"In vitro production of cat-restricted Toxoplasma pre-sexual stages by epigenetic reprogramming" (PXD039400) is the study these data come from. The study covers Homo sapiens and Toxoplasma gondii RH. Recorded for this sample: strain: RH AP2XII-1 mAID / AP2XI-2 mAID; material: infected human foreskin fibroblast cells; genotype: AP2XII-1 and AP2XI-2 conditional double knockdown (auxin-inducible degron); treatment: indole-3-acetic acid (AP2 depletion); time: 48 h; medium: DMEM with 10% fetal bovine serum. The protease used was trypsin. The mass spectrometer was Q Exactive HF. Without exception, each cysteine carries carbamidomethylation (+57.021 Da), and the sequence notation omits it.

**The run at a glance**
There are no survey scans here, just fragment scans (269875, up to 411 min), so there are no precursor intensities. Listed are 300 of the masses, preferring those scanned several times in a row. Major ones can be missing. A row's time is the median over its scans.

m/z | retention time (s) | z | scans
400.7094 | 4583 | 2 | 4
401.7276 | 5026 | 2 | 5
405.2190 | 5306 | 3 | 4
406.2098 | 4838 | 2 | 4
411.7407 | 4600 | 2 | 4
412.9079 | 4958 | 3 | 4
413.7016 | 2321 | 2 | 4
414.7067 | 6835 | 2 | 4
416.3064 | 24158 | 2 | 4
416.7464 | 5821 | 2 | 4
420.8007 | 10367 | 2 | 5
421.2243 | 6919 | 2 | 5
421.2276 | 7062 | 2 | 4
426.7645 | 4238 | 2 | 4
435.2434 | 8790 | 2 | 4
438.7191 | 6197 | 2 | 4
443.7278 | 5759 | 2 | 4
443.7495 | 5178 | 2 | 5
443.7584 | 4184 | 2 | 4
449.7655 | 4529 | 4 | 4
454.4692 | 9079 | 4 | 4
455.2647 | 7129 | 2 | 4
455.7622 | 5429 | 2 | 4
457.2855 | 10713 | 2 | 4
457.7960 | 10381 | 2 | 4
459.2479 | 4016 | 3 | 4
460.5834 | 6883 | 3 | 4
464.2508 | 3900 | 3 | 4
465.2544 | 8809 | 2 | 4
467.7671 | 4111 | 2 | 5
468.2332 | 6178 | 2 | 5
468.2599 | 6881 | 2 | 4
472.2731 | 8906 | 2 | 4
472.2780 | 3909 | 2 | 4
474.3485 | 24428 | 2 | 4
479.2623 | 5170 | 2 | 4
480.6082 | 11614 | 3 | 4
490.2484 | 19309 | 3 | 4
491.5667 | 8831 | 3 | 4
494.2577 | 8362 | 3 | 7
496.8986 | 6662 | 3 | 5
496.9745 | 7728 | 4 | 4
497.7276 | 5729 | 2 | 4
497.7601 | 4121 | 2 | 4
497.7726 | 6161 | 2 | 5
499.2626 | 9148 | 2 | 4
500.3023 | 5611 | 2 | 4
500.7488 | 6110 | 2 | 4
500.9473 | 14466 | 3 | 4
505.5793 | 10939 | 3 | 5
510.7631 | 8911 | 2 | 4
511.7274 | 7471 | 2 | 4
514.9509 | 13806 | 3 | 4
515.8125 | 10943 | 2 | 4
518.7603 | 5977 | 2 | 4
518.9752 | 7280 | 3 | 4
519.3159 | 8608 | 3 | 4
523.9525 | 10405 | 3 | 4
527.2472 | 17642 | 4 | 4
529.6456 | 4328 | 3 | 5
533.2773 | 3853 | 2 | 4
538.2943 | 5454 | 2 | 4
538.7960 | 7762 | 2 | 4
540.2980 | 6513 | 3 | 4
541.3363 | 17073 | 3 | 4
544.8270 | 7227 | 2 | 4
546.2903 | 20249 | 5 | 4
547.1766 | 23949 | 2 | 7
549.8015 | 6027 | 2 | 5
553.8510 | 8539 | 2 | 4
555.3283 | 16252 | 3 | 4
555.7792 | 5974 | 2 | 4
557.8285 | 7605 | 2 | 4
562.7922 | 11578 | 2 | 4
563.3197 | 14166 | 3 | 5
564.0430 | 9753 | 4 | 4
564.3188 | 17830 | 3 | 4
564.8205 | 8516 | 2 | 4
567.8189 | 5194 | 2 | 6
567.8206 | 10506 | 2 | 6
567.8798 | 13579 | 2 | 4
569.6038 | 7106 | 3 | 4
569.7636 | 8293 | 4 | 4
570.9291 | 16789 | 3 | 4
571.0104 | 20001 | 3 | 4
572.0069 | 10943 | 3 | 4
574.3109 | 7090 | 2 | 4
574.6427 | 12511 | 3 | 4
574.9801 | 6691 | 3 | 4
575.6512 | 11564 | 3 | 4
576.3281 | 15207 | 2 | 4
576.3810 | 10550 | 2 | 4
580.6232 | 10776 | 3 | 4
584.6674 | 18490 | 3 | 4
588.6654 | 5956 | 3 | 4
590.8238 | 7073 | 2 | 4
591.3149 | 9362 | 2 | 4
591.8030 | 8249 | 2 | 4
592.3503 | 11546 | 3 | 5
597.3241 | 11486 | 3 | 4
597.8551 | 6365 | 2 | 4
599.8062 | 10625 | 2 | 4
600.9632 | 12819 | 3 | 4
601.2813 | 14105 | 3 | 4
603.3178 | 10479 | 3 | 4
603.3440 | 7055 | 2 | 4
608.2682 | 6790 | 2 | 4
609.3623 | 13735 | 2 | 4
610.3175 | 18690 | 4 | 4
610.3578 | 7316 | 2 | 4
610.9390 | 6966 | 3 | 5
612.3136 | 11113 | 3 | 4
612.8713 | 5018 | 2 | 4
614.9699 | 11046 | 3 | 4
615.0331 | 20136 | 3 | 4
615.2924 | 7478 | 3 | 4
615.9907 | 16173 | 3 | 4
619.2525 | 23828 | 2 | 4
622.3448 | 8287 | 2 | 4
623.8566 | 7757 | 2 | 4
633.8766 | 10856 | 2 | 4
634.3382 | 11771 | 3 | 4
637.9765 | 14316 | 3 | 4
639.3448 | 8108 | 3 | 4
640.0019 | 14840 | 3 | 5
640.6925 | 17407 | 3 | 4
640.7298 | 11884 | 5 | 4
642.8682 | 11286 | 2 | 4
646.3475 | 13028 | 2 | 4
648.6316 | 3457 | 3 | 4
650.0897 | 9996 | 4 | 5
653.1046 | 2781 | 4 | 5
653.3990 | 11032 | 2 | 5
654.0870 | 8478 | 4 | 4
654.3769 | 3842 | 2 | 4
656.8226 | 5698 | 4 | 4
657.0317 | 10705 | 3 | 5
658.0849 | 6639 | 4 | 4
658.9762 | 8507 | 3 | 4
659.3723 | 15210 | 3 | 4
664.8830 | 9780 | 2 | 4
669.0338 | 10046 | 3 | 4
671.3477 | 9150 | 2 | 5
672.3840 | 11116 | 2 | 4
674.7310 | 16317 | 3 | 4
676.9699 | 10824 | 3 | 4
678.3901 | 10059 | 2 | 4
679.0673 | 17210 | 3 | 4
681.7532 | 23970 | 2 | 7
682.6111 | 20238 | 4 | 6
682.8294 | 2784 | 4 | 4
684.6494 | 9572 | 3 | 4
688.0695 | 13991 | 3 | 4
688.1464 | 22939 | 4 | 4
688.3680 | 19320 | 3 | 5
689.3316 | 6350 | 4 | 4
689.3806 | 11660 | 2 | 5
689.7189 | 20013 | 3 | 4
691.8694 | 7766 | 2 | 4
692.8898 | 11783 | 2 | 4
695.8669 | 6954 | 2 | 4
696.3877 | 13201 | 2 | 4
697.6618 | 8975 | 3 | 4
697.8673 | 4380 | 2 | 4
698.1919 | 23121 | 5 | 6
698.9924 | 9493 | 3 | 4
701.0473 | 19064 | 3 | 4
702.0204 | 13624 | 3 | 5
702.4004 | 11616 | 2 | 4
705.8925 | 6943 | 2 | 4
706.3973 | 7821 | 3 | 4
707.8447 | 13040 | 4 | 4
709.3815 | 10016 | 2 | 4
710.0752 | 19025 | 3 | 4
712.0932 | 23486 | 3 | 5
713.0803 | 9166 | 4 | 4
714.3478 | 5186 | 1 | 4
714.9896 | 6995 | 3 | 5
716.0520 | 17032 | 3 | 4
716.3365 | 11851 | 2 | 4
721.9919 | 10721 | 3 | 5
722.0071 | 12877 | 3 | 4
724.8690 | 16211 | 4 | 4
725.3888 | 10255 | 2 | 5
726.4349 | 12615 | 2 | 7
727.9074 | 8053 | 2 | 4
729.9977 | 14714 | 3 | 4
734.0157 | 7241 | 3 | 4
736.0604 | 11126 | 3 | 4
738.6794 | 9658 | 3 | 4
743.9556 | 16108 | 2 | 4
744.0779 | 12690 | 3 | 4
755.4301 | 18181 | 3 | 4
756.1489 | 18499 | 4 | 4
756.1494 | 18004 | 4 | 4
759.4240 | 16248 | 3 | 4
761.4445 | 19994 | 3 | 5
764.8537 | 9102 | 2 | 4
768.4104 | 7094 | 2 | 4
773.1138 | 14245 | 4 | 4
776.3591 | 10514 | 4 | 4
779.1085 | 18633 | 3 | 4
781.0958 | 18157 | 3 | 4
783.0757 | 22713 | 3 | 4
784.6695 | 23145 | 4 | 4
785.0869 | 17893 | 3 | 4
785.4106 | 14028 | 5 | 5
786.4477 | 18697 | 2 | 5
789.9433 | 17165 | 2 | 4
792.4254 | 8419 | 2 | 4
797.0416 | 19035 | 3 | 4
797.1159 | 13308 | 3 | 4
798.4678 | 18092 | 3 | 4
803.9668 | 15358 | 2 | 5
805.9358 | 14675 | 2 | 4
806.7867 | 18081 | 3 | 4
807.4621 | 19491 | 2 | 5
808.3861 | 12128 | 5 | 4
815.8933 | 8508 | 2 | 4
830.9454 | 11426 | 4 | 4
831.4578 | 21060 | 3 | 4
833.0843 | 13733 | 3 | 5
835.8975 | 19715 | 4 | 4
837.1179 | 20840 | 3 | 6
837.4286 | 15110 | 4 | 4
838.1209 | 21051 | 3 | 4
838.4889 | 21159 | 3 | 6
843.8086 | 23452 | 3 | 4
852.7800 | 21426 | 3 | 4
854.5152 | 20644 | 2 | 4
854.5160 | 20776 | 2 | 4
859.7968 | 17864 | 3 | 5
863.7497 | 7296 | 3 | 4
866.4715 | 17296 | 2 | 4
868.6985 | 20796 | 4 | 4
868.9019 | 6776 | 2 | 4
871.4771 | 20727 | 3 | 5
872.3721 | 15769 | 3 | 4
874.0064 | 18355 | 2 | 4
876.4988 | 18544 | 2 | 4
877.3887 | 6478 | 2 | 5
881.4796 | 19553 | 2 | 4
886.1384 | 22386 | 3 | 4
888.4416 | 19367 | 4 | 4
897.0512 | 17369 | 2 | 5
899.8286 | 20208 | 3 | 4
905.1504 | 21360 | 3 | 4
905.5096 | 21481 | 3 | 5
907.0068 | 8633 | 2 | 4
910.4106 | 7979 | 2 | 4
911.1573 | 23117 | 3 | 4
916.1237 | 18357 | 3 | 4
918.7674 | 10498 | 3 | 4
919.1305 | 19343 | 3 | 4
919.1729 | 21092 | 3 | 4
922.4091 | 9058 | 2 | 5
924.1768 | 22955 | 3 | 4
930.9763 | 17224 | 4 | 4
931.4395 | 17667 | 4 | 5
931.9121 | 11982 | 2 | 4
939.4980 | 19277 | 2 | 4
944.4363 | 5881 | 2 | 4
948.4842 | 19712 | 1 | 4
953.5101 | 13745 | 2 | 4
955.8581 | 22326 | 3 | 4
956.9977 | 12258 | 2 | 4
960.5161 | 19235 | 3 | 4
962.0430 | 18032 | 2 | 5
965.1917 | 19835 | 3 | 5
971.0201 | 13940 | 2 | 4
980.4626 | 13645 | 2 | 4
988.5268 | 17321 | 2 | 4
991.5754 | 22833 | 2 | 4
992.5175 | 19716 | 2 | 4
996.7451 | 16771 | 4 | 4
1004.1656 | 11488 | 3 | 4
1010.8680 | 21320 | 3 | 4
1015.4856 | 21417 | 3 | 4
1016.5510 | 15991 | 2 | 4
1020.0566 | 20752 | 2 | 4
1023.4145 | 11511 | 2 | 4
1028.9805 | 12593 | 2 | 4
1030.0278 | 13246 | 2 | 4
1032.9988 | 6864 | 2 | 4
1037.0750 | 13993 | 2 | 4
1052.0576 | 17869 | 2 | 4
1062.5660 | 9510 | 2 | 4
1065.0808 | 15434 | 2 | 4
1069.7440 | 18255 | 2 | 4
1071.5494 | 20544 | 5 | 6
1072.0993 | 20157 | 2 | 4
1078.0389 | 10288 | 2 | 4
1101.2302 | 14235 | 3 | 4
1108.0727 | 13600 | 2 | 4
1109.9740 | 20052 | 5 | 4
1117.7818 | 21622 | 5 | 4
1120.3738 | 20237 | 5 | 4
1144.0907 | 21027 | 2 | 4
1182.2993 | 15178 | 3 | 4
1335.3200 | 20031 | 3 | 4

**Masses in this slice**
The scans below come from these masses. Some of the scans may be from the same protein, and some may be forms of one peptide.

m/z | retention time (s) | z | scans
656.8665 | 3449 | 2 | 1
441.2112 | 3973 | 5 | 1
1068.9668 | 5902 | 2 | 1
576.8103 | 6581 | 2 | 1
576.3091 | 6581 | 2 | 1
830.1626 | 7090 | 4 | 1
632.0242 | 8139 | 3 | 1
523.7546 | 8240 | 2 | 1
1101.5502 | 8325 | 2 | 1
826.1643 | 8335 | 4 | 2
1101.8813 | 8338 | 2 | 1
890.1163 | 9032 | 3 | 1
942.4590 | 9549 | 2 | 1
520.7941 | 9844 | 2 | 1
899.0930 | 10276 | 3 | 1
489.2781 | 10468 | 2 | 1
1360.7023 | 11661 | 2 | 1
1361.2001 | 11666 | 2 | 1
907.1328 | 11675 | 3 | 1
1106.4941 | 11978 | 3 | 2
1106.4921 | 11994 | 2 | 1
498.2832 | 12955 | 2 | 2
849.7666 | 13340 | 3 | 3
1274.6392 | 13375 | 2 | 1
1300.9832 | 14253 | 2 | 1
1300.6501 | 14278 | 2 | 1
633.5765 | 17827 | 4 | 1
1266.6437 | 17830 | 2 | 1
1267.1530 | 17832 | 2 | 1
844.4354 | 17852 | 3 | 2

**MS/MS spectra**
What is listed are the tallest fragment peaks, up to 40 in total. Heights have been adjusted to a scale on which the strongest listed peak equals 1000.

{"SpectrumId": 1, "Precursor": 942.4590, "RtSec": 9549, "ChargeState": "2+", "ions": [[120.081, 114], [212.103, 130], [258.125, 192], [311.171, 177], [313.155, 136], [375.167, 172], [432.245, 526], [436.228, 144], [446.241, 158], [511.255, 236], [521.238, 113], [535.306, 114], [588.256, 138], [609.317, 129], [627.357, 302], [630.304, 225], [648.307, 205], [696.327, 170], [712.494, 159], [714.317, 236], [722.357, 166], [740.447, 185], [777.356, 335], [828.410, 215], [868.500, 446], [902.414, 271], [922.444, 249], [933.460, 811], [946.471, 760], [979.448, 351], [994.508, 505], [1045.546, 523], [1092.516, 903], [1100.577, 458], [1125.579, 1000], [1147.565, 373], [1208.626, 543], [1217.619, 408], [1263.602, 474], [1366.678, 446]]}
Peptide call: unidentified

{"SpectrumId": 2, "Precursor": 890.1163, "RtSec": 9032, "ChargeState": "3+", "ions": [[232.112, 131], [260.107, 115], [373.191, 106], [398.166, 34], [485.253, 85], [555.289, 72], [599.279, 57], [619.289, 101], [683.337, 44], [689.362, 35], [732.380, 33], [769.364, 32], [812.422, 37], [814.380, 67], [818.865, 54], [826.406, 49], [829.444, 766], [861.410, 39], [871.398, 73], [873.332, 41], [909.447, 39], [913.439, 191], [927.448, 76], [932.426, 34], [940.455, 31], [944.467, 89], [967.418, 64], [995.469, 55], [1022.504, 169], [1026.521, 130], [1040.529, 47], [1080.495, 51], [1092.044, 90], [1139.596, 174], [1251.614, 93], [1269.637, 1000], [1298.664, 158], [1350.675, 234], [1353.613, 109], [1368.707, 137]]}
Peptide call: no reliable match

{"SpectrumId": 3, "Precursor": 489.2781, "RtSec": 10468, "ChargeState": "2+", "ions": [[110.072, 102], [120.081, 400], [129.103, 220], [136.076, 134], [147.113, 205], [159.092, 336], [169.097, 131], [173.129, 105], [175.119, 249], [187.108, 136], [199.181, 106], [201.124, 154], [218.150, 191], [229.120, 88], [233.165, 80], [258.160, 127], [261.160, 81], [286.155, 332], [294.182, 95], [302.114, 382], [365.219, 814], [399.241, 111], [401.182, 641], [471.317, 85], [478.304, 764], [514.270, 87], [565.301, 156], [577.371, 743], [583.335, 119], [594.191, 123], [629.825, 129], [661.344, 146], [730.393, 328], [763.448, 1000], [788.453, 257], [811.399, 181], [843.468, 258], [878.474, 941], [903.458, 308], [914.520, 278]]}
Peptide call: VDWVIFAK (0.99)
Source protein: Uncharacterized protein (BN1205_095020, B6KAF9, Toxoplasma gondii)
Assignments: 120.081 [imm F] | 129.103 [y1-H2O] | 147.113 [y1] | 159.092 [imm W] | 187.108 [a2] | 201.124 [y2-NH3] | 218.150 [y2] | 233.165 [IF-CO internal] | 258.160 [WV-CO internal] | 261.160 [IF internal] | 286.155 [WV internal] | 302.114 [DW internal] | 365.219 [y3] | 399.241 [WVI internal] | 401.182 [b3] | 478.304 [y4] | 514.270 [DWVI internal] | 577.371 [y5] | 763.448 [y6] | 878.474 [y7]

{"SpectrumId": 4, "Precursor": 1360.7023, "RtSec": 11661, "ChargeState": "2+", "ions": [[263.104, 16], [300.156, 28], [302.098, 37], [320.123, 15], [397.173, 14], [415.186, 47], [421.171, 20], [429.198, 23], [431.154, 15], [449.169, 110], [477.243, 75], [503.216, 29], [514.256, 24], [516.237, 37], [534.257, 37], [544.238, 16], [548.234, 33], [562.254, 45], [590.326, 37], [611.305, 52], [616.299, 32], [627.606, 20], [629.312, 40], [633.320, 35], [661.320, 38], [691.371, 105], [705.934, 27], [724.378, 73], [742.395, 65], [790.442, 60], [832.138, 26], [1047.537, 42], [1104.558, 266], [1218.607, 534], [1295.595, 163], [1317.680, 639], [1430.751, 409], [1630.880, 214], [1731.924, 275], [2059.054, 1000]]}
Peptide call: FDGEIVPTETSLIVNGQEVTISNTR isolated at M+1 (0.99)
Source protein: Glyceraldehyde-3-phosphate dehydrogenase GAPDH2 (TGRH88_082060, A0A7J6K7D1, Toxoplasma gondii)
Assignments: 263.104 [b2] | 300.156 [GEI internal] | 302.098 [DGE internal] | 320.123 [b3] | 421.171 [a4] | 429.198 [PTET internal] | 431.154 [b4-H2O] | 449.169 [b4] | 477.243 [y4] | 534.257 [a5] | 544.238 [b5-H2O] | 562.254 [b5] | 590.326 [y5] | 629.312 [PTETSL internal] | 633.320 [a6] | 661.320 [b6] | 691.371 [y6] | 790.442 [y7] | 1047.537 [y9] | 1104.558 [y10] | 1218.607 [y11] | 1317.680 [y12] | 1430.751 [y13] | 1630.880 [y15] | 1731.924 [y16] | 2059.054 [y19]

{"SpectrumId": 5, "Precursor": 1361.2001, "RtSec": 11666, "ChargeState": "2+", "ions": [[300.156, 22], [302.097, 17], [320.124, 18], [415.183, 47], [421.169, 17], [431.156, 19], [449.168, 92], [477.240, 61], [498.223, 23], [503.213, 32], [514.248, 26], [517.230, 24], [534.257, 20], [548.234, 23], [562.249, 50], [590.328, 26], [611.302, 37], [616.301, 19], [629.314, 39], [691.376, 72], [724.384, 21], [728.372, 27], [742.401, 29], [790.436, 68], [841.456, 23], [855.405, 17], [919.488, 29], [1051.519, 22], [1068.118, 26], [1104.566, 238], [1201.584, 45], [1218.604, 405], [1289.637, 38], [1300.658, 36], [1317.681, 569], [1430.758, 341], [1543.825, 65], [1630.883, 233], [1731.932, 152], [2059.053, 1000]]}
Peptide call: FDGEIVPTETSLIVNGQEVTISNTR isolated at M+2 (0.99)
Source protein: Glyceraldehyde-3-phosphate dehydrogenase GAPDH2 (TGRH88_082060, A0A7J6K7D1, Toxoplasma gondii)
Assignments: 300.156 [GEI internal] | 302.097 [DGE internal] | 320.124 [b3] | 415.183 [DGEI internal] | 421.169 [a4] | 431.156 [b4-H2O] | 449.168 [b4] | 477.240 [y4] | 534.257 [a5] | 562.249 [b5] | 590.328 [y5] | 629.314 [PTETSL internal] | 691.376 [y6] | 790.436 [y7] | 919.488 [y8] | 1104.566 [y10] | 1201.584 [y11-NH3] | 1218.604 [y11] | 1289.637 [b12] | 1300.658 [y12-NH3] | 1317.681 [y12] | 1430.758 [y13] | 1543.825 [y14] | 1630.883 [y15] | 1731.932 [y16] | 2059.053 [y19]

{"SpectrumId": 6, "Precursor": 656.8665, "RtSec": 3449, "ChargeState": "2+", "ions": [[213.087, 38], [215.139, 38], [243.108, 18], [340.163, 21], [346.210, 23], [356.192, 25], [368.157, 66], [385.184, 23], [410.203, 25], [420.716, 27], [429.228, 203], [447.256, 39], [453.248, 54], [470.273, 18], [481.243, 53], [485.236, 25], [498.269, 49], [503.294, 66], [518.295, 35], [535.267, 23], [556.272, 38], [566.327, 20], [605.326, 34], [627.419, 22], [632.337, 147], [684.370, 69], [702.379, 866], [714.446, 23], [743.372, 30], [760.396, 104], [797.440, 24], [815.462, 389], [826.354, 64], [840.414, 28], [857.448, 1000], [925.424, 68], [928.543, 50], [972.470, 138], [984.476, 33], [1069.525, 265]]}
Peptide call: AAAGNIIPSATGAAK (0.99)
Source protein: Glyceraldehyde-3-phosphate dehydrogenase GAPDH2 (TGRH88_082060, A0A7J6K7D1, Toxoplasma gondii)
Assignments: 243.108 [AGN internal] | 346.210 [y4] | 356.192 [AGNI internal] | 368.157 [b5-NH3] | 385.184 [b5] | 447.256 [y5] | 470.273 [a6] | 481.243 [b6-NH3] | 485.236 [PSATGA internal] | 498.269 [b6] | 518.295 [y6] | 605.326 [y7] | 684.370 [y8-H2O] | 702.379 [y8] | 815.462 [y9] | 928.543 [y10]
Probably mixed in: ELPDPQESIQR, 2+, precursor 656.33. Ions: 503.294 [y4] | 632.337 [y5] | 760.396 [y6] | 857.448 [y7] | 972.470 [y8] | 1069.525 [y9]

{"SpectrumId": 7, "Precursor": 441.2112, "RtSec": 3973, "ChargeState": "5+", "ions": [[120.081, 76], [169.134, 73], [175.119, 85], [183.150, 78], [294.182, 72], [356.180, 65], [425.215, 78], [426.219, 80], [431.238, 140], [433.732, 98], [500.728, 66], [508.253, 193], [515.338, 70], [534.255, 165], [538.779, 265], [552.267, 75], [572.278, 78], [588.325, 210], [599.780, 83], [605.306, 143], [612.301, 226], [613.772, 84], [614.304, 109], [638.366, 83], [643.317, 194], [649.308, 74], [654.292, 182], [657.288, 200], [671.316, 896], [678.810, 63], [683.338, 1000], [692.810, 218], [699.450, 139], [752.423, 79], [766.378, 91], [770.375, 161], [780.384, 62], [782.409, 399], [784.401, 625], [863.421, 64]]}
Peptide call: not identified

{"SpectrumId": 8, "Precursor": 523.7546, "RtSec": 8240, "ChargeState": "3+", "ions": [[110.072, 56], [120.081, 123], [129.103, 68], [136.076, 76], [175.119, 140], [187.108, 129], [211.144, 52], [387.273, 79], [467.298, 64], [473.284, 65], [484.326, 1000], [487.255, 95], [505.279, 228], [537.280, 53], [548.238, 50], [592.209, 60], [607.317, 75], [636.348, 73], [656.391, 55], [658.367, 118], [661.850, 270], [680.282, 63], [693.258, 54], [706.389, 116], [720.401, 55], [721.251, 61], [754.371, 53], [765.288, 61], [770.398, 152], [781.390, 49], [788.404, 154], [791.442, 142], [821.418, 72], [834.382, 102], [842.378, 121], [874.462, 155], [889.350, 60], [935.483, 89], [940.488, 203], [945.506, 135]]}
Peptide call: unidentified

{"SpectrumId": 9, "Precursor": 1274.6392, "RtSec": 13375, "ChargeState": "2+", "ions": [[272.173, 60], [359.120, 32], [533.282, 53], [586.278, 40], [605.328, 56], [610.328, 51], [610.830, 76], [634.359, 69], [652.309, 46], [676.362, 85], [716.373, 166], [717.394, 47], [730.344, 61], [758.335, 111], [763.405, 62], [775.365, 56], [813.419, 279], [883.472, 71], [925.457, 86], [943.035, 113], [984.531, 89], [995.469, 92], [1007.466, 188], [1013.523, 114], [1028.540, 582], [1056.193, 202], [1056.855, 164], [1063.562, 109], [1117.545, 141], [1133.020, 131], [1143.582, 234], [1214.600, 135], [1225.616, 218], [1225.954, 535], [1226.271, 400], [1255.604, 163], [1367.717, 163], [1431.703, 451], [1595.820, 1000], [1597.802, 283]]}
Peptide call: VIDEN[+0.9840]FGLVEGLM[+15.9949]TTVHAATGTQK (0.30); alternatively VIDENFGLVEGLM[+15.9949]TTVHAATGTQK isolated at M+1 (0.30)
Source protein: Glyceraldehyde-3-phosphate dehydrogenase GAPDH2 (TGRH88_082060, A0A7J6K7D1, Toxoplasma gondii), if the peptide is right
Assignments (best match): 605.328 [y6] | 676.362 [y7] | 716.373 [y14++] | 758.335 [b7-H2O] | 813.419 [y8] | 1013.523 [y10] | 1117.545 [b10] | 1431.703 [y14]

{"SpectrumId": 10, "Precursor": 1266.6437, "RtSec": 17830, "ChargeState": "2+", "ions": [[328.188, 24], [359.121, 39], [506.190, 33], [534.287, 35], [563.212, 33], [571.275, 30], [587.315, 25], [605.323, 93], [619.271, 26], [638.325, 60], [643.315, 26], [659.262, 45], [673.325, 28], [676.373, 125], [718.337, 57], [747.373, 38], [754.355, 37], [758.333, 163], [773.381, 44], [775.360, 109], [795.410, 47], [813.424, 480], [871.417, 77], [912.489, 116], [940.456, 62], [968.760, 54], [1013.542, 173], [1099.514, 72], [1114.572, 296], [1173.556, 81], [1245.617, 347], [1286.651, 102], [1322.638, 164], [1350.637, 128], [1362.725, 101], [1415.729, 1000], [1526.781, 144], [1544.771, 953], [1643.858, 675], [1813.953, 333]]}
Peptide call: VIDENFGLVEGLMTTVHAATGTQK isolated at M+1 (0.99)
Source protein: Glyceraldehyde-3-phosphate dehydrogenase GAPDH2 (TGRH88_082060, A0A7J6K7D1, Toxoplasma gondii)
Assignments: 328.188 [b3] | 359.121 [DEN internal] | 506.190 [DENF internal] | 534.287 [y5] | 571.275 [b5] | 587.315 [y6-H2O] | 605.323 [y6] | 676.373 [y7] | 718.337 [b6] | 758.333 [b7-NH3] | 775.360 [b7] | 795.410 [y8-H2O] | 813.424 [y8] | 871.417 [b8-NH3] | 912.489 [y9] | 1013.542 [y10] | 1099.514 [b10-NH3] | 1114.572 [y11] | 1173.556 [b11] | 1245.617 [y12] | 1286.651 [b12] | 1415.729 [y14] | 1526.781 [y15-H2O] | 1544.771 [y15] | 1643.858 [y16] | 1813.953 [y18]

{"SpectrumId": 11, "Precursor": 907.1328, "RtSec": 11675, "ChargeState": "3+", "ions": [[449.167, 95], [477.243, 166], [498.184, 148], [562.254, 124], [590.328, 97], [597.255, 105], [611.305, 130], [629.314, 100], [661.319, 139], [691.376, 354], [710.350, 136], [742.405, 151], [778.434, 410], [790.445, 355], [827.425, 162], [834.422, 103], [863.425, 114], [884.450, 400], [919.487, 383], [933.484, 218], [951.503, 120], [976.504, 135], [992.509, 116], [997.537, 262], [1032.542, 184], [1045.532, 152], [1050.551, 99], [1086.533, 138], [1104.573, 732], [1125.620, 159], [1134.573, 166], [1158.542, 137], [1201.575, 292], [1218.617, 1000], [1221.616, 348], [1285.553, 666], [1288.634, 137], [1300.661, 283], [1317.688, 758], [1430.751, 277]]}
Peptide call: FDGEIVPTETSLIVNGQEVTISNTR (0.99)
Source protein: Glyceraldehyde-3-phosphate dehydrogenase GAPDH2 (TGRH88_082060, A0A7J6K7D1, Toxoplasma gondii)
Assignments: 449.167 [b4] | 477.243 [y4] | 562.254 [b5] | 590.328 [y5] | 629.314 [PTETSL internal] | 661.319 [b6] | 691.376 [y6] | 790.445 [y7] | 919.487 [y8] | 1104.573 [y10] | 1158.542 [b11-H2O] | 1201.575 [y11-NH3] | 1218.617 [y11] | 1300.661 [y12-NH3] | 1317.688 [y12] | 1430.751 [y13]

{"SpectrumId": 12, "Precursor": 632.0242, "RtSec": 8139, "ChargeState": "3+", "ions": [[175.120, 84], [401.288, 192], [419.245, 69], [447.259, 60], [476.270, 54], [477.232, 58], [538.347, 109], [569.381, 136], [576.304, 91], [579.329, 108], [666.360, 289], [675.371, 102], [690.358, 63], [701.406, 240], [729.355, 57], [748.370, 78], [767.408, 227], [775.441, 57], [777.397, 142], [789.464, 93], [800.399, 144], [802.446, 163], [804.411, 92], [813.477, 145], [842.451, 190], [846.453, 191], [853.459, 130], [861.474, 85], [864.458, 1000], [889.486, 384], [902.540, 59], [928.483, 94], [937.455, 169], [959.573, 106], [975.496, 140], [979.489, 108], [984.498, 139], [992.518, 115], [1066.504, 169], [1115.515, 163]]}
Peptide call: LPLAGHVTLQPTSSAFVR (0.90)
Source protein: Ubiquitin fusion degradation protein UFD1AP (TGRH88_026320, A0A7J6KBN5, Toxoplasma gondii)
Assignments: 175.120 [y1] | 579.329 [y5] | 666.360 [y6] | 767.408 [y7] | 789.464 [b8] | 846.453 [y8-H2O] | 864.458 [y8] | 902.540 [b9] | 975.496 [y9-NH3] | 992.518 [y9]

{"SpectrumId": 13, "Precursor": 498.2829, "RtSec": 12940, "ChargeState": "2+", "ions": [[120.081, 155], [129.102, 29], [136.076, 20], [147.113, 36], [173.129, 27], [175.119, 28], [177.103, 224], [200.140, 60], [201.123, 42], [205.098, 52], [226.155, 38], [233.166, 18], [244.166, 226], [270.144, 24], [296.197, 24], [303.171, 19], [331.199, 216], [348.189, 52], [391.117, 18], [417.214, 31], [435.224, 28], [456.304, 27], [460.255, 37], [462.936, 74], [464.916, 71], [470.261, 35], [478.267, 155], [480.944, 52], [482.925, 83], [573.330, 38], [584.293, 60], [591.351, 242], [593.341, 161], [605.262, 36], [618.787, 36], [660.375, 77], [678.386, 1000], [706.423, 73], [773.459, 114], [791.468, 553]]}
Peptide call: GFLSLFSPK (0.99)
Source protein: Transmembrane protein (TGVEG_313070, A0A125YH91, Toxoplasma gondii)
Assignments: 120.081 [imm F] | 129.102 [y1-H2O] | 147.113 [y1] | 173.129 [LS-CO internal] | 177.103 [a2] | 201.123 [LS internal] | 205.098 [b2] | 226.155 [y2-H2O] | 244.166 [y2] | 331.199 [y3] | 435.224 [SLFS internal] | 460.255 [y4-H2O] | 478.267 [y4] | 591.351 [y5] | 660.375 [y6-H2O] | 678.386 [y6] | 773.459 [y7-H2O] | 791.468 [y7]

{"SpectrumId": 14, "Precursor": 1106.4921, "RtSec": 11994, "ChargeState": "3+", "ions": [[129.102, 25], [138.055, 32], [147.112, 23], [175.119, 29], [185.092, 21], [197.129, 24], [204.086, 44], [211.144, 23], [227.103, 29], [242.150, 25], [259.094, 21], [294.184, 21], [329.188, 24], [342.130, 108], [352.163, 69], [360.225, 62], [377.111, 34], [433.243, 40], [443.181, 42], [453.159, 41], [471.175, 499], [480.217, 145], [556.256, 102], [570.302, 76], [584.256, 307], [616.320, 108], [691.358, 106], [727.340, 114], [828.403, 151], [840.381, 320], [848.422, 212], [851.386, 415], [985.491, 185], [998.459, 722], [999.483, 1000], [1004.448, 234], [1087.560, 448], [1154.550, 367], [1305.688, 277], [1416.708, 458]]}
Peptide call: DPEEIPWADKGADYVCESTGVFCTTEAAAK (0.90)
Source protein: Glyceraldehyde-3-phosphate dehydrogenase GAPDH2 (TGRH88_082060, A0A7J6K7D1, Toxoplasma gondii)
Assignments: 129.102 [y1-H2O] | 147.112 [y1] | 185.092 [a2] | 342.130 [b3] | 360.225 [y4] | 377.111 [CES internal] | 453.159 [b4-H2O] | 471.175 [b4] | 584.256 [b5] | 691.358 [y7] | 727.340 [y14-H2O++] | 851.386 [y8] | 998.459 [y9] | 1154.550 [y11]

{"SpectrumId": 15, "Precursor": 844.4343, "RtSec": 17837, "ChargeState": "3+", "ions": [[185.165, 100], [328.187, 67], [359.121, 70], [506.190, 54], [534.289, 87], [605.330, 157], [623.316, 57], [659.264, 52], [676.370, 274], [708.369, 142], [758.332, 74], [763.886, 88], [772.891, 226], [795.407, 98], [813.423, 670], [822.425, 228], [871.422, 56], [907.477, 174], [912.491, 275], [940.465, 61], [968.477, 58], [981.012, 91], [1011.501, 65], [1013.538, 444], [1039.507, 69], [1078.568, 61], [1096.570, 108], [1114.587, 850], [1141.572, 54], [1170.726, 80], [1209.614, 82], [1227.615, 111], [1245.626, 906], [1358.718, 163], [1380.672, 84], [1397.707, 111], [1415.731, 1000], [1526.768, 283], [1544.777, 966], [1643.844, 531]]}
Peptide call: VIDENFGLVEGLMTTVHAATGTQK (0.99)
Source protein: Glyceraldehyde-3-phosphate dehydrogenase GAPDH2 (TGRH88_082060, A0A7J6K7D1, Toxoplasma gondii)
Assignments: 185.165 [a2] | 328.187 [b3] | 359.121 [DEN internal] | 506.190 [DENF internal] | 534.289 [y5] | 605.330 [y6] | 623.316 [y12++] | 676.370 [y7] | 708.369 [y14++] | 758.332 [b7-NH3] | 763.886 [y15-H2O++] | 772.891 [y15++] | 795.407 [y8-H2O] | 813.423 [y8] | 822.425 [y16++] | 871.422 [b8-NH3] | 907.477 [y18++] | 912.491 [y9] | 981.012 [y19++] | 1013.538 [y10] | 1096.570 [y11-H2O] | 1114.587 [y11] | 1227.615 [y12-H2O] | 1245.626 [y12] | 1358.718 [y13] | 1415.731 [y14] | 1526.768 [y15-H2O] | 1544.777 [y15] | 1643.844 [y16]

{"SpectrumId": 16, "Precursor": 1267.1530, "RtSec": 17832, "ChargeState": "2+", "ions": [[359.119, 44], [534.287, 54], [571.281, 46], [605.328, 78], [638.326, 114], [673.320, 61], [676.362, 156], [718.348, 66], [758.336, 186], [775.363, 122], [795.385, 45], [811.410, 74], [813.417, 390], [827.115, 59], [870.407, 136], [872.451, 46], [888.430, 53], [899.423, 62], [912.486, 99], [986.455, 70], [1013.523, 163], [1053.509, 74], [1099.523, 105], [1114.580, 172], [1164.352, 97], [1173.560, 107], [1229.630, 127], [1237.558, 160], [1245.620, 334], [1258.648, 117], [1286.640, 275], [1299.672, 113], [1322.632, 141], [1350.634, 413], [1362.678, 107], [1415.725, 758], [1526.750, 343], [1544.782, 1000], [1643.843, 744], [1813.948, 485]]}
Peptide call: VIDENFGLVEGLMTTVHAATGTQK isolated at M+2 (0.99)
Source protein: Glyceraldehyde-3-phosphate dehydrogenase GAPDH2 (TGRH88_082060, A0A7J6K7D1, Toxoplasma gondii)
Assignments: 359.119 [DEN internal] | 534.287 [y5] | 571.281 [b5] | 605.328 [y6] | 676.362 [y7] | 718.348 [b6] | 758.336 [b7-NH3] | 775.363 [b7] | 813.417 [y8] | 888.430 [b8] | 912.486 [y9] | 1013.523 [y10] | 1099.523 [b10-NH3] | 1114.580 [y11] | 1173.560 [b11] | 1245.620 [y12] | 1286.640 [b12] | 1415.725 [y14] | 1526.750 [y15-H2O] | 1544.782 [y15] | 1643.843 [y16] | 1813.948 [y18]

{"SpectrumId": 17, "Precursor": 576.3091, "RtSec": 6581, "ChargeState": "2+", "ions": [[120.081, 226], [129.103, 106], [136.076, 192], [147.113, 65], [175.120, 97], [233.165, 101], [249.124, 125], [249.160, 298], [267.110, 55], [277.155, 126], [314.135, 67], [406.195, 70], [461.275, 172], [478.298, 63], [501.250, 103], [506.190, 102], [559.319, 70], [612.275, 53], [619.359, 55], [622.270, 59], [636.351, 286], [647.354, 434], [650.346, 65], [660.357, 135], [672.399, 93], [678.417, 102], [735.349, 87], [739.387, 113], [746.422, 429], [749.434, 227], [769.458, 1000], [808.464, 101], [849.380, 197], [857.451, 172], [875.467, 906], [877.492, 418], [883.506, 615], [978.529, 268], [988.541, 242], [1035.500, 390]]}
Peptide call: YLEVWGSAVK (0.99)
Source protein: Uncharacterized protein (BN1205_095020, B6KAF9, Toxoplasma gondii)
Assignments: 129.103 [y1-H2O] | 136.076 [imm Y] | 147.113 [y1] | 249.160 [a2] | 277.155 [b2] | 406.195 [b3] | 461.275 [y5] | 647.354 [y6] | 746.422 [y7] | 857.451 [y8-H2O] | 875.467 [y8] | 988.541 [y9]

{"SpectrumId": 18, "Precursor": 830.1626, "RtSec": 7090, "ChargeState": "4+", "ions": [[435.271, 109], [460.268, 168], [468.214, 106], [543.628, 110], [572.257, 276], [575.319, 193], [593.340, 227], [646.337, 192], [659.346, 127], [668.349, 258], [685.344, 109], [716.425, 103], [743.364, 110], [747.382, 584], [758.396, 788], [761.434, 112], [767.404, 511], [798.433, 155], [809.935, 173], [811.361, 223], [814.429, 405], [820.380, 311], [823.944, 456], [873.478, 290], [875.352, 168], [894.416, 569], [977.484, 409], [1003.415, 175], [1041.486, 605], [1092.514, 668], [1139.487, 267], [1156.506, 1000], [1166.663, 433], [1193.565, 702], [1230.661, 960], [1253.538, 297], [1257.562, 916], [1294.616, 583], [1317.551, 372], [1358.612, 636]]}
Peptide call: HAIISAPAKDETTPTLVVGVNAEQDYESSM[+15.9949]K (0.90)
Source protein: Glyceraldehyde-3-phosphate dehydrogenase GAPDH2 (TGRH88_082060, A0A7J6K7D1, Toxoplasma gondii)
Assignments: 435.271 [b4] | 468.214 [y4] | 575.319 [b6-H2O] | 593.340 [b6] | 659.346 [b13-H2O++] | 668.349 [b13++] | 758.396 [b15-H2O++] | 761.434 [b8] | 767.404 [b15++] | 823.944 [b16++] | 873.478 [b17++] | 875.352 [y7] | 1003.415 [y8] | 1139.487 [y10-CH4SO] | 1253.538 [y11-CH4SO] | 1317.551 [y11]
Probably mixed in: AVETTDFM[+15.9949]TADWVR, 2+, precursor 829.38. Ions: 460.268 [y3] | 646.337 [y5] | 747.382 [y6] | 894.416 [y7] | 1041.486 [y8] | 1156.506 [y9] | 1257.562 [y10] | 1358.612 [y11]

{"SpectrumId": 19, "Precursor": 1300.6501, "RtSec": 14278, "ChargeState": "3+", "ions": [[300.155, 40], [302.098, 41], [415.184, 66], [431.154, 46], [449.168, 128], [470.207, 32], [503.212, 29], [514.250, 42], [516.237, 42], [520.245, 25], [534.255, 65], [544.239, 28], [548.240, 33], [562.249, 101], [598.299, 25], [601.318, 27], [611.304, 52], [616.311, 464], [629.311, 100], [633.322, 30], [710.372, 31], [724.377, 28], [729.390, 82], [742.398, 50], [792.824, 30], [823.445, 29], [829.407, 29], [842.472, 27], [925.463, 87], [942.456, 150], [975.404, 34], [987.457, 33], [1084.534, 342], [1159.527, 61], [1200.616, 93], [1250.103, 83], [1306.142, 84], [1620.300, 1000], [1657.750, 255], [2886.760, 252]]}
Peptide call: FDGEIVPTETSLIVNGQEVTISNTRDPEEIPWADK (0.60)
Source protein: Glyceraldehyde-3-phosphate dehydrogenase GAPDH2 (TGRH88_082060, A0A7J6K7D1, Toxoplasma gondii), if the peptide is right
Assignments: 300.155 [GEI internal] | 302.098 [DGE internal] | 415.184 [DGEI internal] | 431.154 [b4-H2O] | 449.168 [b4] | 534.255 [y9-NH3++] | 544.239 [b5-H2O] | 562.249 [b5] | 598.299 [y5-H2O] | 616.311 [y5] | 629.311 [PTETSL internal] | 729.390 [y6] | 829.407 [y14++] | 1084.534 [y9] | 1306.142 [y23++] | 1620.300 [y29++] | 1657.750 [y14]

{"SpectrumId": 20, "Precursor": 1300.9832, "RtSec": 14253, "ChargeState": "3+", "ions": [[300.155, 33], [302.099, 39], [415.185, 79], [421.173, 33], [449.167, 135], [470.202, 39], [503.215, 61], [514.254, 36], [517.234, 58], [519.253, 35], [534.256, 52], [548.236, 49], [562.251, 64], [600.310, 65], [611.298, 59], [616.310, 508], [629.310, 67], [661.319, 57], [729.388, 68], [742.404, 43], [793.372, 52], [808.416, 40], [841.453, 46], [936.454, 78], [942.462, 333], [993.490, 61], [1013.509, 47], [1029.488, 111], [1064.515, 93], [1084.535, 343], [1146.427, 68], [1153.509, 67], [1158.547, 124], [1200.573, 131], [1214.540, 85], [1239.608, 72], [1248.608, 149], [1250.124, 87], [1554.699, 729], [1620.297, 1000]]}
Peptide call: FDGEIVPTETSLIVNGQEVTISNTRDPEEIPWADK isolated at M+1 (0.50); alternatively FDGEIVPTETSLIVN[+0.9840]GQEVTISNTRDPEEIPWADK (0.05)
Source protein: Glyceraldehyde-3-phosphate dehydrogenase GAPDH2 (TGRH88_082060, A0A7J6K7D1, Toxoplasma gondii), if the peptide is right
Assignments (best match): 300.155 [GEI internal] | 302.099 [DGE internal] | 415.185 [DGEI internal] | 421.173 [a4] | 449.167 [b4] | 470.202 [PWAD internal] | 519.253 [y4] | 534.256 [y9-NH3++] | 562.251 [b5] | 616.310 [y5] | 629.310 [PTETSL internal] | 661.319 [b6] | 729.388 [y6] | 936.454 [y16++] | 1084.535 [y9] | 1158.547 [b11-H2O] | 1620.297 [y29++]

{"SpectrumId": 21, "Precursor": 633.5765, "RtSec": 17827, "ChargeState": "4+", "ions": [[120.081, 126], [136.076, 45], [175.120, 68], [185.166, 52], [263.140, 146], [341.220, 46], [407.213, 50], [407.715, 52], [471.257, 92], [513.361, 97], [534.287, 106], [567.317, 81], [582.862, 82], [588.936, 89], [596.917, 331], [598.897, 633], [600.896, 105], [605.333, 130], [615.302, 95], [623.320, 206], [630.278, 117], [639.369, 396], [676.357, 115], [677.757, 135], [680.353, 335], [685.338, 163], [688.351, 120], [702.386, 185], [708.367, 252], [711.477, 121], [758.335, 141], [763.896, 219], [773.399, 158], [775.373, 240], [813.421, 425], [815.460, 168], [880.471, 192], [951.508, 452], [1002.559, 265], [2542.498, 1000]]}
The same neutral mass as scan 15, at another charge and at about the same time. Shared peaks include scan 15's y5, y6, y7, y8, y12++ and y14++.
Peptide call: VIDENFGLVEGLMTTVHAATGTQK (0.90)
Source protein: Glyceraldehyde-3-phosphate dehydrogenase GAPDH2 (TGRH88_082060, A0A7J6K7D1, Toxoplasma gondii)
Assignments: 120.081 [imm F] | 185.166 [a2] | 407.213 [y8++] | 407.715 [y8++ isotope] | 534.287 [y5] | 605.333 [y6] | 623.320 [y12++] | 676.357 [y7] | 708.367 [y14++] | 758.335 [b7-NH3] | 763.896 [y15-H2O++] | 775.373 [b7] | 813.421 [y8]

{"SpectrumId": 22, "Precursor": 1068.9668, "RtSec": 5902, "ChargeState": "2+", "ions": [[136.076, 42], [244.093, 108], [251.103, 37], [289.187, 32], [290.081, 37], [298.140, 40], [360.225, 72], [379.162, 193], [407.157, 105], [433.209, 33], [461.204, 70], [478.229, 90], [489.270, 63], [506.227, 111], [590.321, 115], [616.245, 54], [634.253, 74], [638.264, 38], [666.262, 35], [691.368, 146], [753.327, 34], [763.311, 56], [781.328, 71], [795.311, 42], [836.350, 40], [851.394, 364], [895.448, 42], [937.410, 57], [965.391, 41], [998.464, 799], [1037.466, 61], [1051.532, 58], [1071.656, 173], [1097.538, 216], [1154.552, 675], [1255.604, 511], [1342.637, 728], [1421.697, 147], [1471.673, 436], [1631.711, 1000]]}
Relative to scan 14, the neutral mass is about 1180.54 Da lighter. Shared peaks include scan 14's y4, y7, y8, y9 and y11.
Peptide call: GADYVCESTGVFCTTEAAAK (0.99)
Source protein: Glyceraldehyde-3-phosphate dehydrogenase GAPDH2 (TGRH88_082060, A0A7J6K7D1, Toxoplasma gondii)
Assignments: 136.076 [imm Y] | 244.093 [b3] | 289.187 [y3] | 290.081 [CE internal] | 360.225 [y4] | 379.162 [a4] | 407.157 [b4] | 478.229 [a5] | 489.270 [y5] | 506.227 [b5] | 590.321 [y6] | 638.264 [a6] | 666.262 [b6] | 691.368 [y7] | 795.311 [b7] | 851.394 [y8] | 998.464 [y9] | 1097.538 [y10] | 1154.552 [y11] | 1255.604 [y12] | 1342.637 [y13] | 1471.673 [y14] | 1631.711 [y15]

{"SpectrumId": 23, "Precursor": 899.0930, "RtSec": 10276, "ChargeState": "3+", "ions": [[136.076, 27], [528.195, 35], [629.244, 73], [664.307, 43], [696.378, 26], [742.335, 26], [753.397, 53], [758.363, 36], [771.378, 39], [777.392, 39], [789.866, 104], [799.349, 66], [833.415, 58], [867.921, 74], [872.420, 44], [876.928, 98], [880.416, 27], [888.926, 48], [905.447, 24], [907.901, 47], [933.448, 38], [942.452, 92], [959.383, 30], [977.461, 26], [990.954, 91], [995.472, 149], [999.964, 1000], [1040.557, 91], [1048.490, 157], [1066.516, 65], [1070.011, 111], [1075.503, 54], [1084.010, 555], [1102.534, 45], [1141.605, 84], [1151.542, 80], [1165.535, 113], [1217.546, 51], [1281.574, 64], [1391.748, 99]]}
Peptide call: IAMSRPDVAVTHINCSMDPAYIAY (0.99)
Source protein: Glyceraldehyde-3-phosphate dehydrogenase GAPDH2 (TGRH88_082060, A0A7J6K7D1, Toxoplasma gondii)
Assignments: 136.076 [imm Y] | 696.378 [b13++] | 753.397 [b14++] | 771.378 [b7] | 833.415 [b15++] | 867.921 [b16-H2O++] | 876.928 [b16++] | 933.448 [b17-H2O++] | 942.452 [b17++] | 990.954 [b18-H2O++] | 999.964 [b18++] | 1040.557 [b10] | 1048.490 [b19++] | 1075.503 [b20-NH3++] | 1084.010 [b20++] | 1141.605 [b11] | 1165.535 [b21++] | 1391.748 [b13]

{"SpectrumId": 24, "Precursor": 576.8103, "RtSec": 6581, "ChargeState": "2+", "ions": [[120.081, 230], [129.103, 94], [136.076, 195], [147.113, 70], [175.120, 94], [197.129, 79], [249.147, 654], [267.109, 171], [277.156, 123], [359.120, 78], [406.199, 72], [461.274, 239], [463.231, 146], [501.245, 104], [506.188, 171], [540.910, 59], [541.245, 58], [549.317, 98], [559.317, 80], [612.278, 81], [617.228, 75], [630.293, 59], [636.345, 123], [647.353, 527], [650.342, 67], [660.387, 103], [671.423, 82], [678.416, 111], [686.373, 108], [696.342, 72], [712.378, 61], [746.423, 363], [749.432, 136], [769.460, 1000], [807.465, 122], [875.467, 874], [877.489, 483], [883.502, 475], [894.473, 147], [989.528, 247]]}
Peptide call: YLEVWGSAVK isolated at M+1 (0.99)
Source protein: Uncharacterized protein (BN1205_095020, B6KAF9, Toxoplasma gondii)
Assignments: 129.103 [y1-H2O] | 136.076 [imm Y] | 147.113 [y1] | 277.156 [b2] | 406.199 [b3] | 461.274 [y5] | 647.353 [y6] | 746.423 [y7] | 875.467 [y8]

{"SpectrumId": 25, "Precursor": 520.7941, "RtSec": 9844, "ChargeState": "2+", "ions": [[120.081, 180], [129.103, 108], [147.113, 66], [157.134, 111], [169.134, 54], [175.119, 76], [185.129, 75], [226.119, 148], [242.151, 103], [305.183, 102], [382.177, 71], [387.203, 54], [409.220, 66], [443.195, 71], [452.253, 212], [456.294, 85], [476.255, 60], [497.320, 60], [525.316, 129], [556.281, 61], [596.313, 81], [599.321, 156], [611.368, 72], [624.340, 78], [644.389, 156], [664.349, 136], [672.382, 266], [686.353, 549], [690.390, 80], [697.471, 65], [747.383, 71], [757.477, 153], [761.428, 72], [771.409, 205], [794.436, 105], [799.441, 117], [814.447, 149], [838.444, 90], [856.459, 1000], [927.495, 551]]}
Peptide call: LAGLSFFASK (0.99)
Source protein: Transmembrane protein (TGVEG_313070, A0A125YH91, Toxoplasma gondii)
Assignments: 120.081 [imm F] | 129.103 [y1-H2O] | 147.113 [y1] | 157.134 [a2] | 185.129 [b2] | 242.151 [b3] | 305.183 [y3] | 382.177 [SFF internal] | 452.253 [y4] | 599.321 [y5] | 686.353 [y6] | 799.441 [y7] | 838.444 [y8-H2O] | 856.459 [y8] | 927.495 [y9]

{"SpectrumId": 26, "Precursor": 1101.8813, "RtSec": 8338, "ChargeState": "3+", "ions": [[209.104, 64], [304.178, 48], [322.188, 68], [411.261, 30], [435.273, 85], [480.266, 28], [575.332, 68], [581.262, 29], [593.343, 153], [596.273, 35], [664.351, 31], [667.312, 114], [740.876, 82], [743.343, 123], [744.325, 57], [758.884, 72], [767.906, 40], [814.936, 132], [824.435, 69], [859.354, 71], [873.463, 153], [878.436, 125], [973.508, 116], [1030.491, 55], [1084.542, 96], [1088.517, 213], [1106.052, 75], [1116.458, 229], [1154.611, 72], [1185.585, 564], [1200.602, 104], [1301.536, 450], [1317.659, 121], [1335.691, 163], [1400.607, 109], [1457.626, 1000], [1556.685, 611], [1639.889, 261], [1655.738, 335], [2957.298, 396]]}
Peptide call: HAIISAPAKDETTPTLVVGVNAEQDYESSMK isolated at M+2 (0.90)
Source protein: Glyceraldehyde-3-phosphate dehydrogenase GAPDH2 (TGRH88_082060, A0A7J6K7D1, Toxoplasma gondii)
Assignments: 209.104 [b2] | 304.178 [b3-H2O] | 322.188 [b3] | 411.261 [PTLV internal] | 435.273 [b4] | 575.332 [b6-H2O] | 581.262 [y5] | 593.343 [b6] | 744.325 [y6] | 758.884 [b15-NH3++] | 814.936 [b16-H2O++] | 859.354 [y7] | 1116.458 [y9] | 1301.536 [y11] | 1335.691 [b13] | 1400.607 [y12] | 1457.626 [y13] | 1556.685 [y14]

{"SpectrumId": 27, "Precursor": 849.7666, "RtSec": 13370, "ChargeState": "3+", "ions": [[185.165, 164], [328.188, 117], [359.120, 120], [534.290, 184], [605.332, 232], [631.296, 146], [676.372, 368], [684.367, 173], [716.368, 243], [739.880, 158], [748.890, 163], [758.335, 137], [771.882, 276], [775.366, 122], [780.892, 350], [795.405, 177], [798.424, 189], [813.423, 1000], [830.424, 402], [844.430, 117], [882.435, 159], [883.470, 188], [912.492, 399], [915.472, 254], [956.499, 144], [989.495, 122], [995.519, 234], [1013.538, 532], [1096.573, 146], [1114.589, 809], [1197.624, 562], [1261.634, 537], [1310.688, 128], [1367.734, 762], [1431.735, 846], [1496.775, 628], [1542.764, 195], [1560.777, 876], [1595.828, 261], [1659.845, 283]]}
Relative to scan 15, the neutral mass is about 16.00 Da heavier. The peaks in common include that scan's b3, y5, y6, y7, y8, y9, y10 and y11. Shifted by that mass, divided by the ion's charge: that scan's y12 to 1261.634, y14 to 1431.735, y14++ to 716.368, y15 to 1560.777, y15++ to 780.892.
Peptide call: VIDENFGLVEGLM[+15.9949]TTVHAATGTQK (0.99)
Source protein: Glyceraldehyde-3-phosphate dehydrogenase GAPDH2 (TGRH88_082060, A0A7J6K7D1, Toxoplasma gondii)
Assignments: 185.165 [a2] | 328.188 [b3] | 359.120 [DEN internal] | 534.290 [y5] | 605.332 [y6] | 676.372 [y7] | 684.367 [y14-CH4SO++] | 716.368 [y14++] | 748.890 [y15-CH4SO++] | 758.335 [b7-NH3] | 771.882 [y15-H2O++] | 775.366 [b7] | 780.892 [y15++] | 795.405 [y8-H2O] | 798.424 [y16-CH4SO++] | 813.423 [y8] | 830.424 [y16++] | 912.492 [y9] | 915.472 [y18++] | 995.519 [y10-H2O] | 1013.538 [y10] | 1096.573 [y11-H2O] | 1114.589 [y11] | 1197.624 [y12-CH4SO] | 1261.634 [y12] | 1367.734 [y14-CH4SO] | 1431.735 [y14] | 1496.775 [y15-CH4SO] | 1542.764 [y15-H2O] | 1560.777 [y15] | 1659.845 [y16]

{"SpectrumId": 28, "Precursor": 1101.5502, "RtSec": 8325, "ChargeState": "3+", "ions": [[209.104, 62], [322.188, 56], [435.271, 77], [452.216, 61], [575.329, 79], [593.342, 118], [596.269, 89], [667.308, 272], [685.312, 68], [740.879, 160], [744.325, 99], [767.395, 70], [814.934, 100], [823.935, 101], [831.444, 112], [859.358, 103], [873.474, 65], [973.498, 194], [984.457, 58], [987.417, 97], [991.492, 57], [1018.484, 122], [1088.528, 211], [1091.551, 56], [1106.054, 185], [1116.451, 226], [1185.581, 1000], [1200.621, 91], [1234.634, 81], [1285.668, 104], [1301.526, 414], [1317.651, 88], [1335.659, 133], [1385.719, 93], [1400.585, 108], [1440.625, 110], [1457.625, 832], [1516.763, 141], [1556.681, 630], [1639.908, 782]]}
Peptide call: HAIISAPAKDETTPTLVVGVNAEQDYESSMK isolated at M+1 (0.99)
Source protein: Glyceraldehyde-3-phosphate dehydrogenase GAPDH2 (TGRH88_082060, A0A7J6K7D1, Toxoplasma gondii)
Assignments: 209.104 [b2] | 322.188 [b3] | 435.271 [b4] | 452.216 [y4] | 575.329 [b6-H2O] | 593.342 [b6] | 744.325 [y6] | 767.395 [b15++] | 814.934 [b16-H2O++] | 823.935 [b16++] | 859.358 [y7] | 873.474 [b17++] | 987.417 [y8] | 1116.451 [y9] | 1234.634 [b12] | 1301.526 [y11] | 1400.585 [y12] | 1457.625 [y13] | 1516.763 [b15-NH3] | 1556.681 [y14]

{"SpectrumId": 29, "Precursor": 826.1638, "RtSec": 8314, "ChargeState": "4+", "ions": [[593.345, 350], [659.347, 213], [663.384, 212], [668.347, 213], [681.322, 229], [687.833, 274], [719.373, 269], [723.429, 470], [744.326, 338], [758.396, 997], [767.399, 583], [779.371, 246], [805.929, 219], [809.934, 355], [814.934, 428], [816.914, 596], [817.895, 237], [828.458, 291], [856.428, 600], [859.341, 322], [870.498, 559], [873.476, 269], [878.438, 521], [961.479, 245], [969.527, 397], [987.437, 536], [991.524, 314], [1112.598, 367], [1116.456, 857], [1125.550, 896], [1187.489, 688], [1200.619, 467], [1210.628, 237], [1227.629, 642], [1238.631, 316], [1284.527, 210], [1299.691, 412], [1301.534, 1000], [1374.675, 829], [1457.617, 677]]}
Relative to scan 18, this peptide measures about 16.00 Da lighter. The peaks in common include that scan's b6, b13++, b15++ and b17++. Moved by the same mass: that scan's y7 to 859.341, y11 to 1301.534.
Peptide call: HAIISAPAKDETTPTLVVGVNAEQDYESSMK (0.90)
Source protein: Glyceraldehyde-3-phosphate dehydrogenase GAPDH2 (TGRH88_082060, A0A7J6K7D1, Toxoplasma gondii)
Assignments: 593.345 [b6] | 659.347 [b13-H2O++] | 668.347 [b13++] | 744.326 [y6] | 758.396 [b15-H2O++] | 767.399 [b15++] | 814.934 [b16-H2O++] | 859.341 [y7] | 873.476 [b17++] | 1116.456 [y9] | 1187.489 [y10] | 1284.527 [y11-NH3] | 1301.534 [y11] | 1457.617 [y13]

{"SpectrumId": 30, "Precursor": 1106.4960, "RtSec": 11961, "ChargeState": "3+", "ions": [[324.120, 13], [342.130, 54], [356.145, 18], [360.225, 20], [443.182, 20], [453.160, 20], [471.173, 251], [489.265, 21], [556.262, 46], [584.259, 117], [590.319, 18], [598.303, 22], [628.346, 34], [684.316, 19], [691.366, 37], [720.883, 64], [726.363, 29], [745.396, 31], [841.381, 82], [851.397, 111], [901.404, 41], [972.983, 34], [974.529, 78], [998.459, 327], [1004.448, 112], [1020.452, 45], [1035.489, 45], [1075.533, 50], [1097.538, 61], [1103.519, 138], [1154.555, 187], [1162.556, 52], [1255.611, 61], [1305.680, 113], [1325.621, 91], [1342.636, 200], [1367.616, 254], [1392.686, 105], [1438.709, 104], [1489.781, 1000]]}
Same precursor as scan 14. Shared peaks include that scan's b3, b4, b5, y4, y7, y8, y9 and y11.
Peptide call: DPEEIPWADKGADYVCESTGVFCTTEAAAK (0.90)
Source protein: Glyceraldehyde-3-phosphate dehydrogenase GAPDH2 (TGRH88_082060, A0A7J6K7D1, Toxoplasma gondii)
Assignments: 324.120 [b3-H2O] | 342.130 [b3] | 356.145 [PEE internal] | 360.225 [y4] | 443.182 [a4] | 453.160 [b4-H2O] | 471.173 [b4] | 489.265 [y5] | 556.262 [a5] | 584.259 [b5] | 590.319 [y6] | 598.303 [PWADK internal] | 691.366 [y7] | 851.397 [y8] | 998.459 [y9] | 1097.538 [y10] | 1154.555 [y11] | 1255.611 [y12] | 1325.621 [y13-NH3] | 1342.636 [y13] | 1367.616 [y25++]

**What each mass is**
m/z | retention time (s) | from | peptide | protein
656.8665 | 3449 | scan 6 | AAAGNIIPSATGAAK | Glyceraldehyde-3-phosphate dehydrogenase GAPDH2 (A0A7J6K7D1)
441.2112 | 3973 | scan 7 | unassigned | -
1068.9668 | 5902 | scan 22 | GADYVCESTGVFCTTEAAAK | Glyceraldehyde-3-phosphate dehydrogenase GAPDH2 (A0A7J6K7D1)
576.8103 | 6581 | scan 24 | YLEVWGSAVK isolated at M+1 | Uncharacterized protein (B6KAF9)
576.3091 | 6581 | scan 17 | YLEVWGSAVK | Uncharacterized protein (B6KAF9)
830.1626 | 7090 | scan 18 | HAIISAPAKDETTPTLVVGVNAEQDYESSM[+15.9949]K | Glyceraldehyde-3-phosphate dehydrogenase GAPDH2 (A0A7J6K7D1)
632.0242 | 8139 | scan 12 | LPLAGHVTLQPTSSAFVR | Ubiquitin fusion degradation protein UFD1AP (A0A7J6KBN5)
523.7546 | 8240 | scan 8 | unassigned | -
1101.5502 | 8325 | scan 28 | HAIISAPAKDETTPTLVVGVNAEQDYESSMK isolated at M+1 | Glyceraldehyde-3-phosphate dehydrogenase GAPDH2 (A0A7J6K7D1)
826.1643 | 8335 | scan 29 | HAIISAPAKDETTPTLVVGVNAEQDYESSMK | Glyceraldehyde-3-phosphate dehydrogenase GAPDH2 (A0A7J6K7D1)
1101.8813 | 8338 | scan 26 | HAIISAPAKDETTPTLVVGVNAEQDYESSMK isolated at M+2 | Glyceraldehyde-3-phosphate dehydrogenase GAPDH2 (A0A7J6K7D1)
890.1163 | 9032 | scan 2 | unassigned | -
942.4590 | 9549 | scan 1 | unassigned | -
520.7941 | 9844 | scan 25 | LAGLSFFASK | Transmembrane protein (A0A125YH91)
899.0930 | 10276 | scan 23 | IAMSRPDVAVTHINCSMDPAYIAY | Glyceraldehyde-3-phosphate dehydrogenase GAPDH2 (A0A7J6K7D1)
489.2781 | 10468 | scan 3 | VDWVIFAK | Uncharacterized protein (B6KAF9)
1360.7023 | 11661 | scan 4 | FDGEIVPTETSLIVNGQEVTISNTR isolated at M+1 | Glyceraldehyde-3-phosphate dehydrogenase GAPDH2 (A0A7J6K7D1)
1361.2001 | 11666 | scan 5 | FDGEIVPTETSLIVNGQEVTISNTR isolated at M+2 | Glyceraldehyde-3-phosphate dehydrogenase GAPDH2 (A0A7J6K7D1)
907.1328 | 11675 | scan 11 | FDGEIVPTETSLIVNGQEVTISNTR | Glyceraldehyde-3-phosphate dehydrogenase GAPDH2 (A0A7J6K7D1)
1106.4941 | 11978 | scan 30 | DPEEIPWADKGADYVCESTGVFCTTEAAAK | Glyceraldehyde-3-phosphate dehydrogenase GAPDH2 (A0A7J6K7D1)
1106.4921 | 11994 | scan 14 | DPEEIPWADKGADYVCESTGVFCTTEAAAK | Glyceraldehyde-3-phosphate dehydrogenase GAPDH2 (A0A7J6K7D1)
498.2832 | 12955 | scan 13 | GFLSLFSPK | Transmembrane protein (A0A125YH91)
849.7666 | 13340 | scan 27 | VIDENFGLVEGLM[+15.9949]TTVHAATGTQK | Glyceraldehyde-3-phosphate dehydrogenase GAPDH2 (A0A7J6K7D1)
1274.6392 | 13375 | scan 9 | VIDEN[+0.9840]FGLVEGLM[+15.9949]TTVHAATGTQK (only a guess) | Glyceraldehyde-3-phosphate dehydrogenase GAPDH2 (A0A7J6K7D1), if the peptide is right
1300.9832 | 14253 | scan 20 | FDGEIVPTETSLIVNGQEVTISNTRDPEEIPWADK isolated at M+1 (uncertain) | Glyceraldehyde-3-phosphate dehydrogenase GAPDH2 (A0A7J6K7D1), if the peptide is right
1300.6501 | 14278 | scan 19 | FDGEIVPTETSLIVNGQEVTISNTRDPEEIPWADK (uncertain) | Glyceraldehyde-3-phosphate dehydrogenase GAPDH2 (A0A7J6K7D1), if the peptide is right
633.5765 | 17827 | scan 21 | VIDENFGLVEGLMTTVHAATGTQK | Glyceraldehyde-3-phosphate dehydrogenase GAPDH2 (A0A7J6K7D1)
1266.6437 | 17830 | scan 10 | VIDENFGLVEGLMTTVHAATGTQK isolated at M+1 | Glyceraldehyde-3-phosphate dehydrogenase GAPDH2 (A0A7J6K7D1)
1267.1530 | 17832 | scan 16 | VIDENFGLVEGLMTTVHAATGTQK isolated at M+2 | Glyceraldehyde-3-phosphate dehydrogenase GAPDH2 (A0A7J6K7D1)
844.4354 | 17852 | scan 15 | VIDENFGLVEGLMTTVHAATGTQK | Glyceraldehyde-3-phosphate dehydrogenase GAPDH2 (A0A7J6K7D1)

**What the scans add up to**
- Scans 3, 17 and 24: 2 peptides of Uncharacterized protein (BN1205_095020, B6KAF9, Toxoplasma gondii). These scans cover residues 490-499 and 513-520 of its 808 residues.
- Scans 4, 5, 6, 10, 11, 14, 15, 16, 18, 21, 22, 23, 26, 27, 28, 29 and 30: 7 peptides of Glyceraldehyde-3-phosphate dehydrogenase GAPDH2 (TGRH88_082060, A0A7J6K7D1, Toxoplasma gondii). These scans cover residues 663-686, 697-751, 761-791, 809-832 and 847-861 of its 995 residues. Scans 9, 19 and 20 may belong here too.
- Scans 13 and 25: 2 peptides of Transmembrane protein (TGVEG_313070, A0A125YH91, Toxoplasma gondii). These scans cover residues 125-134 and 183-191 of its 333 residues.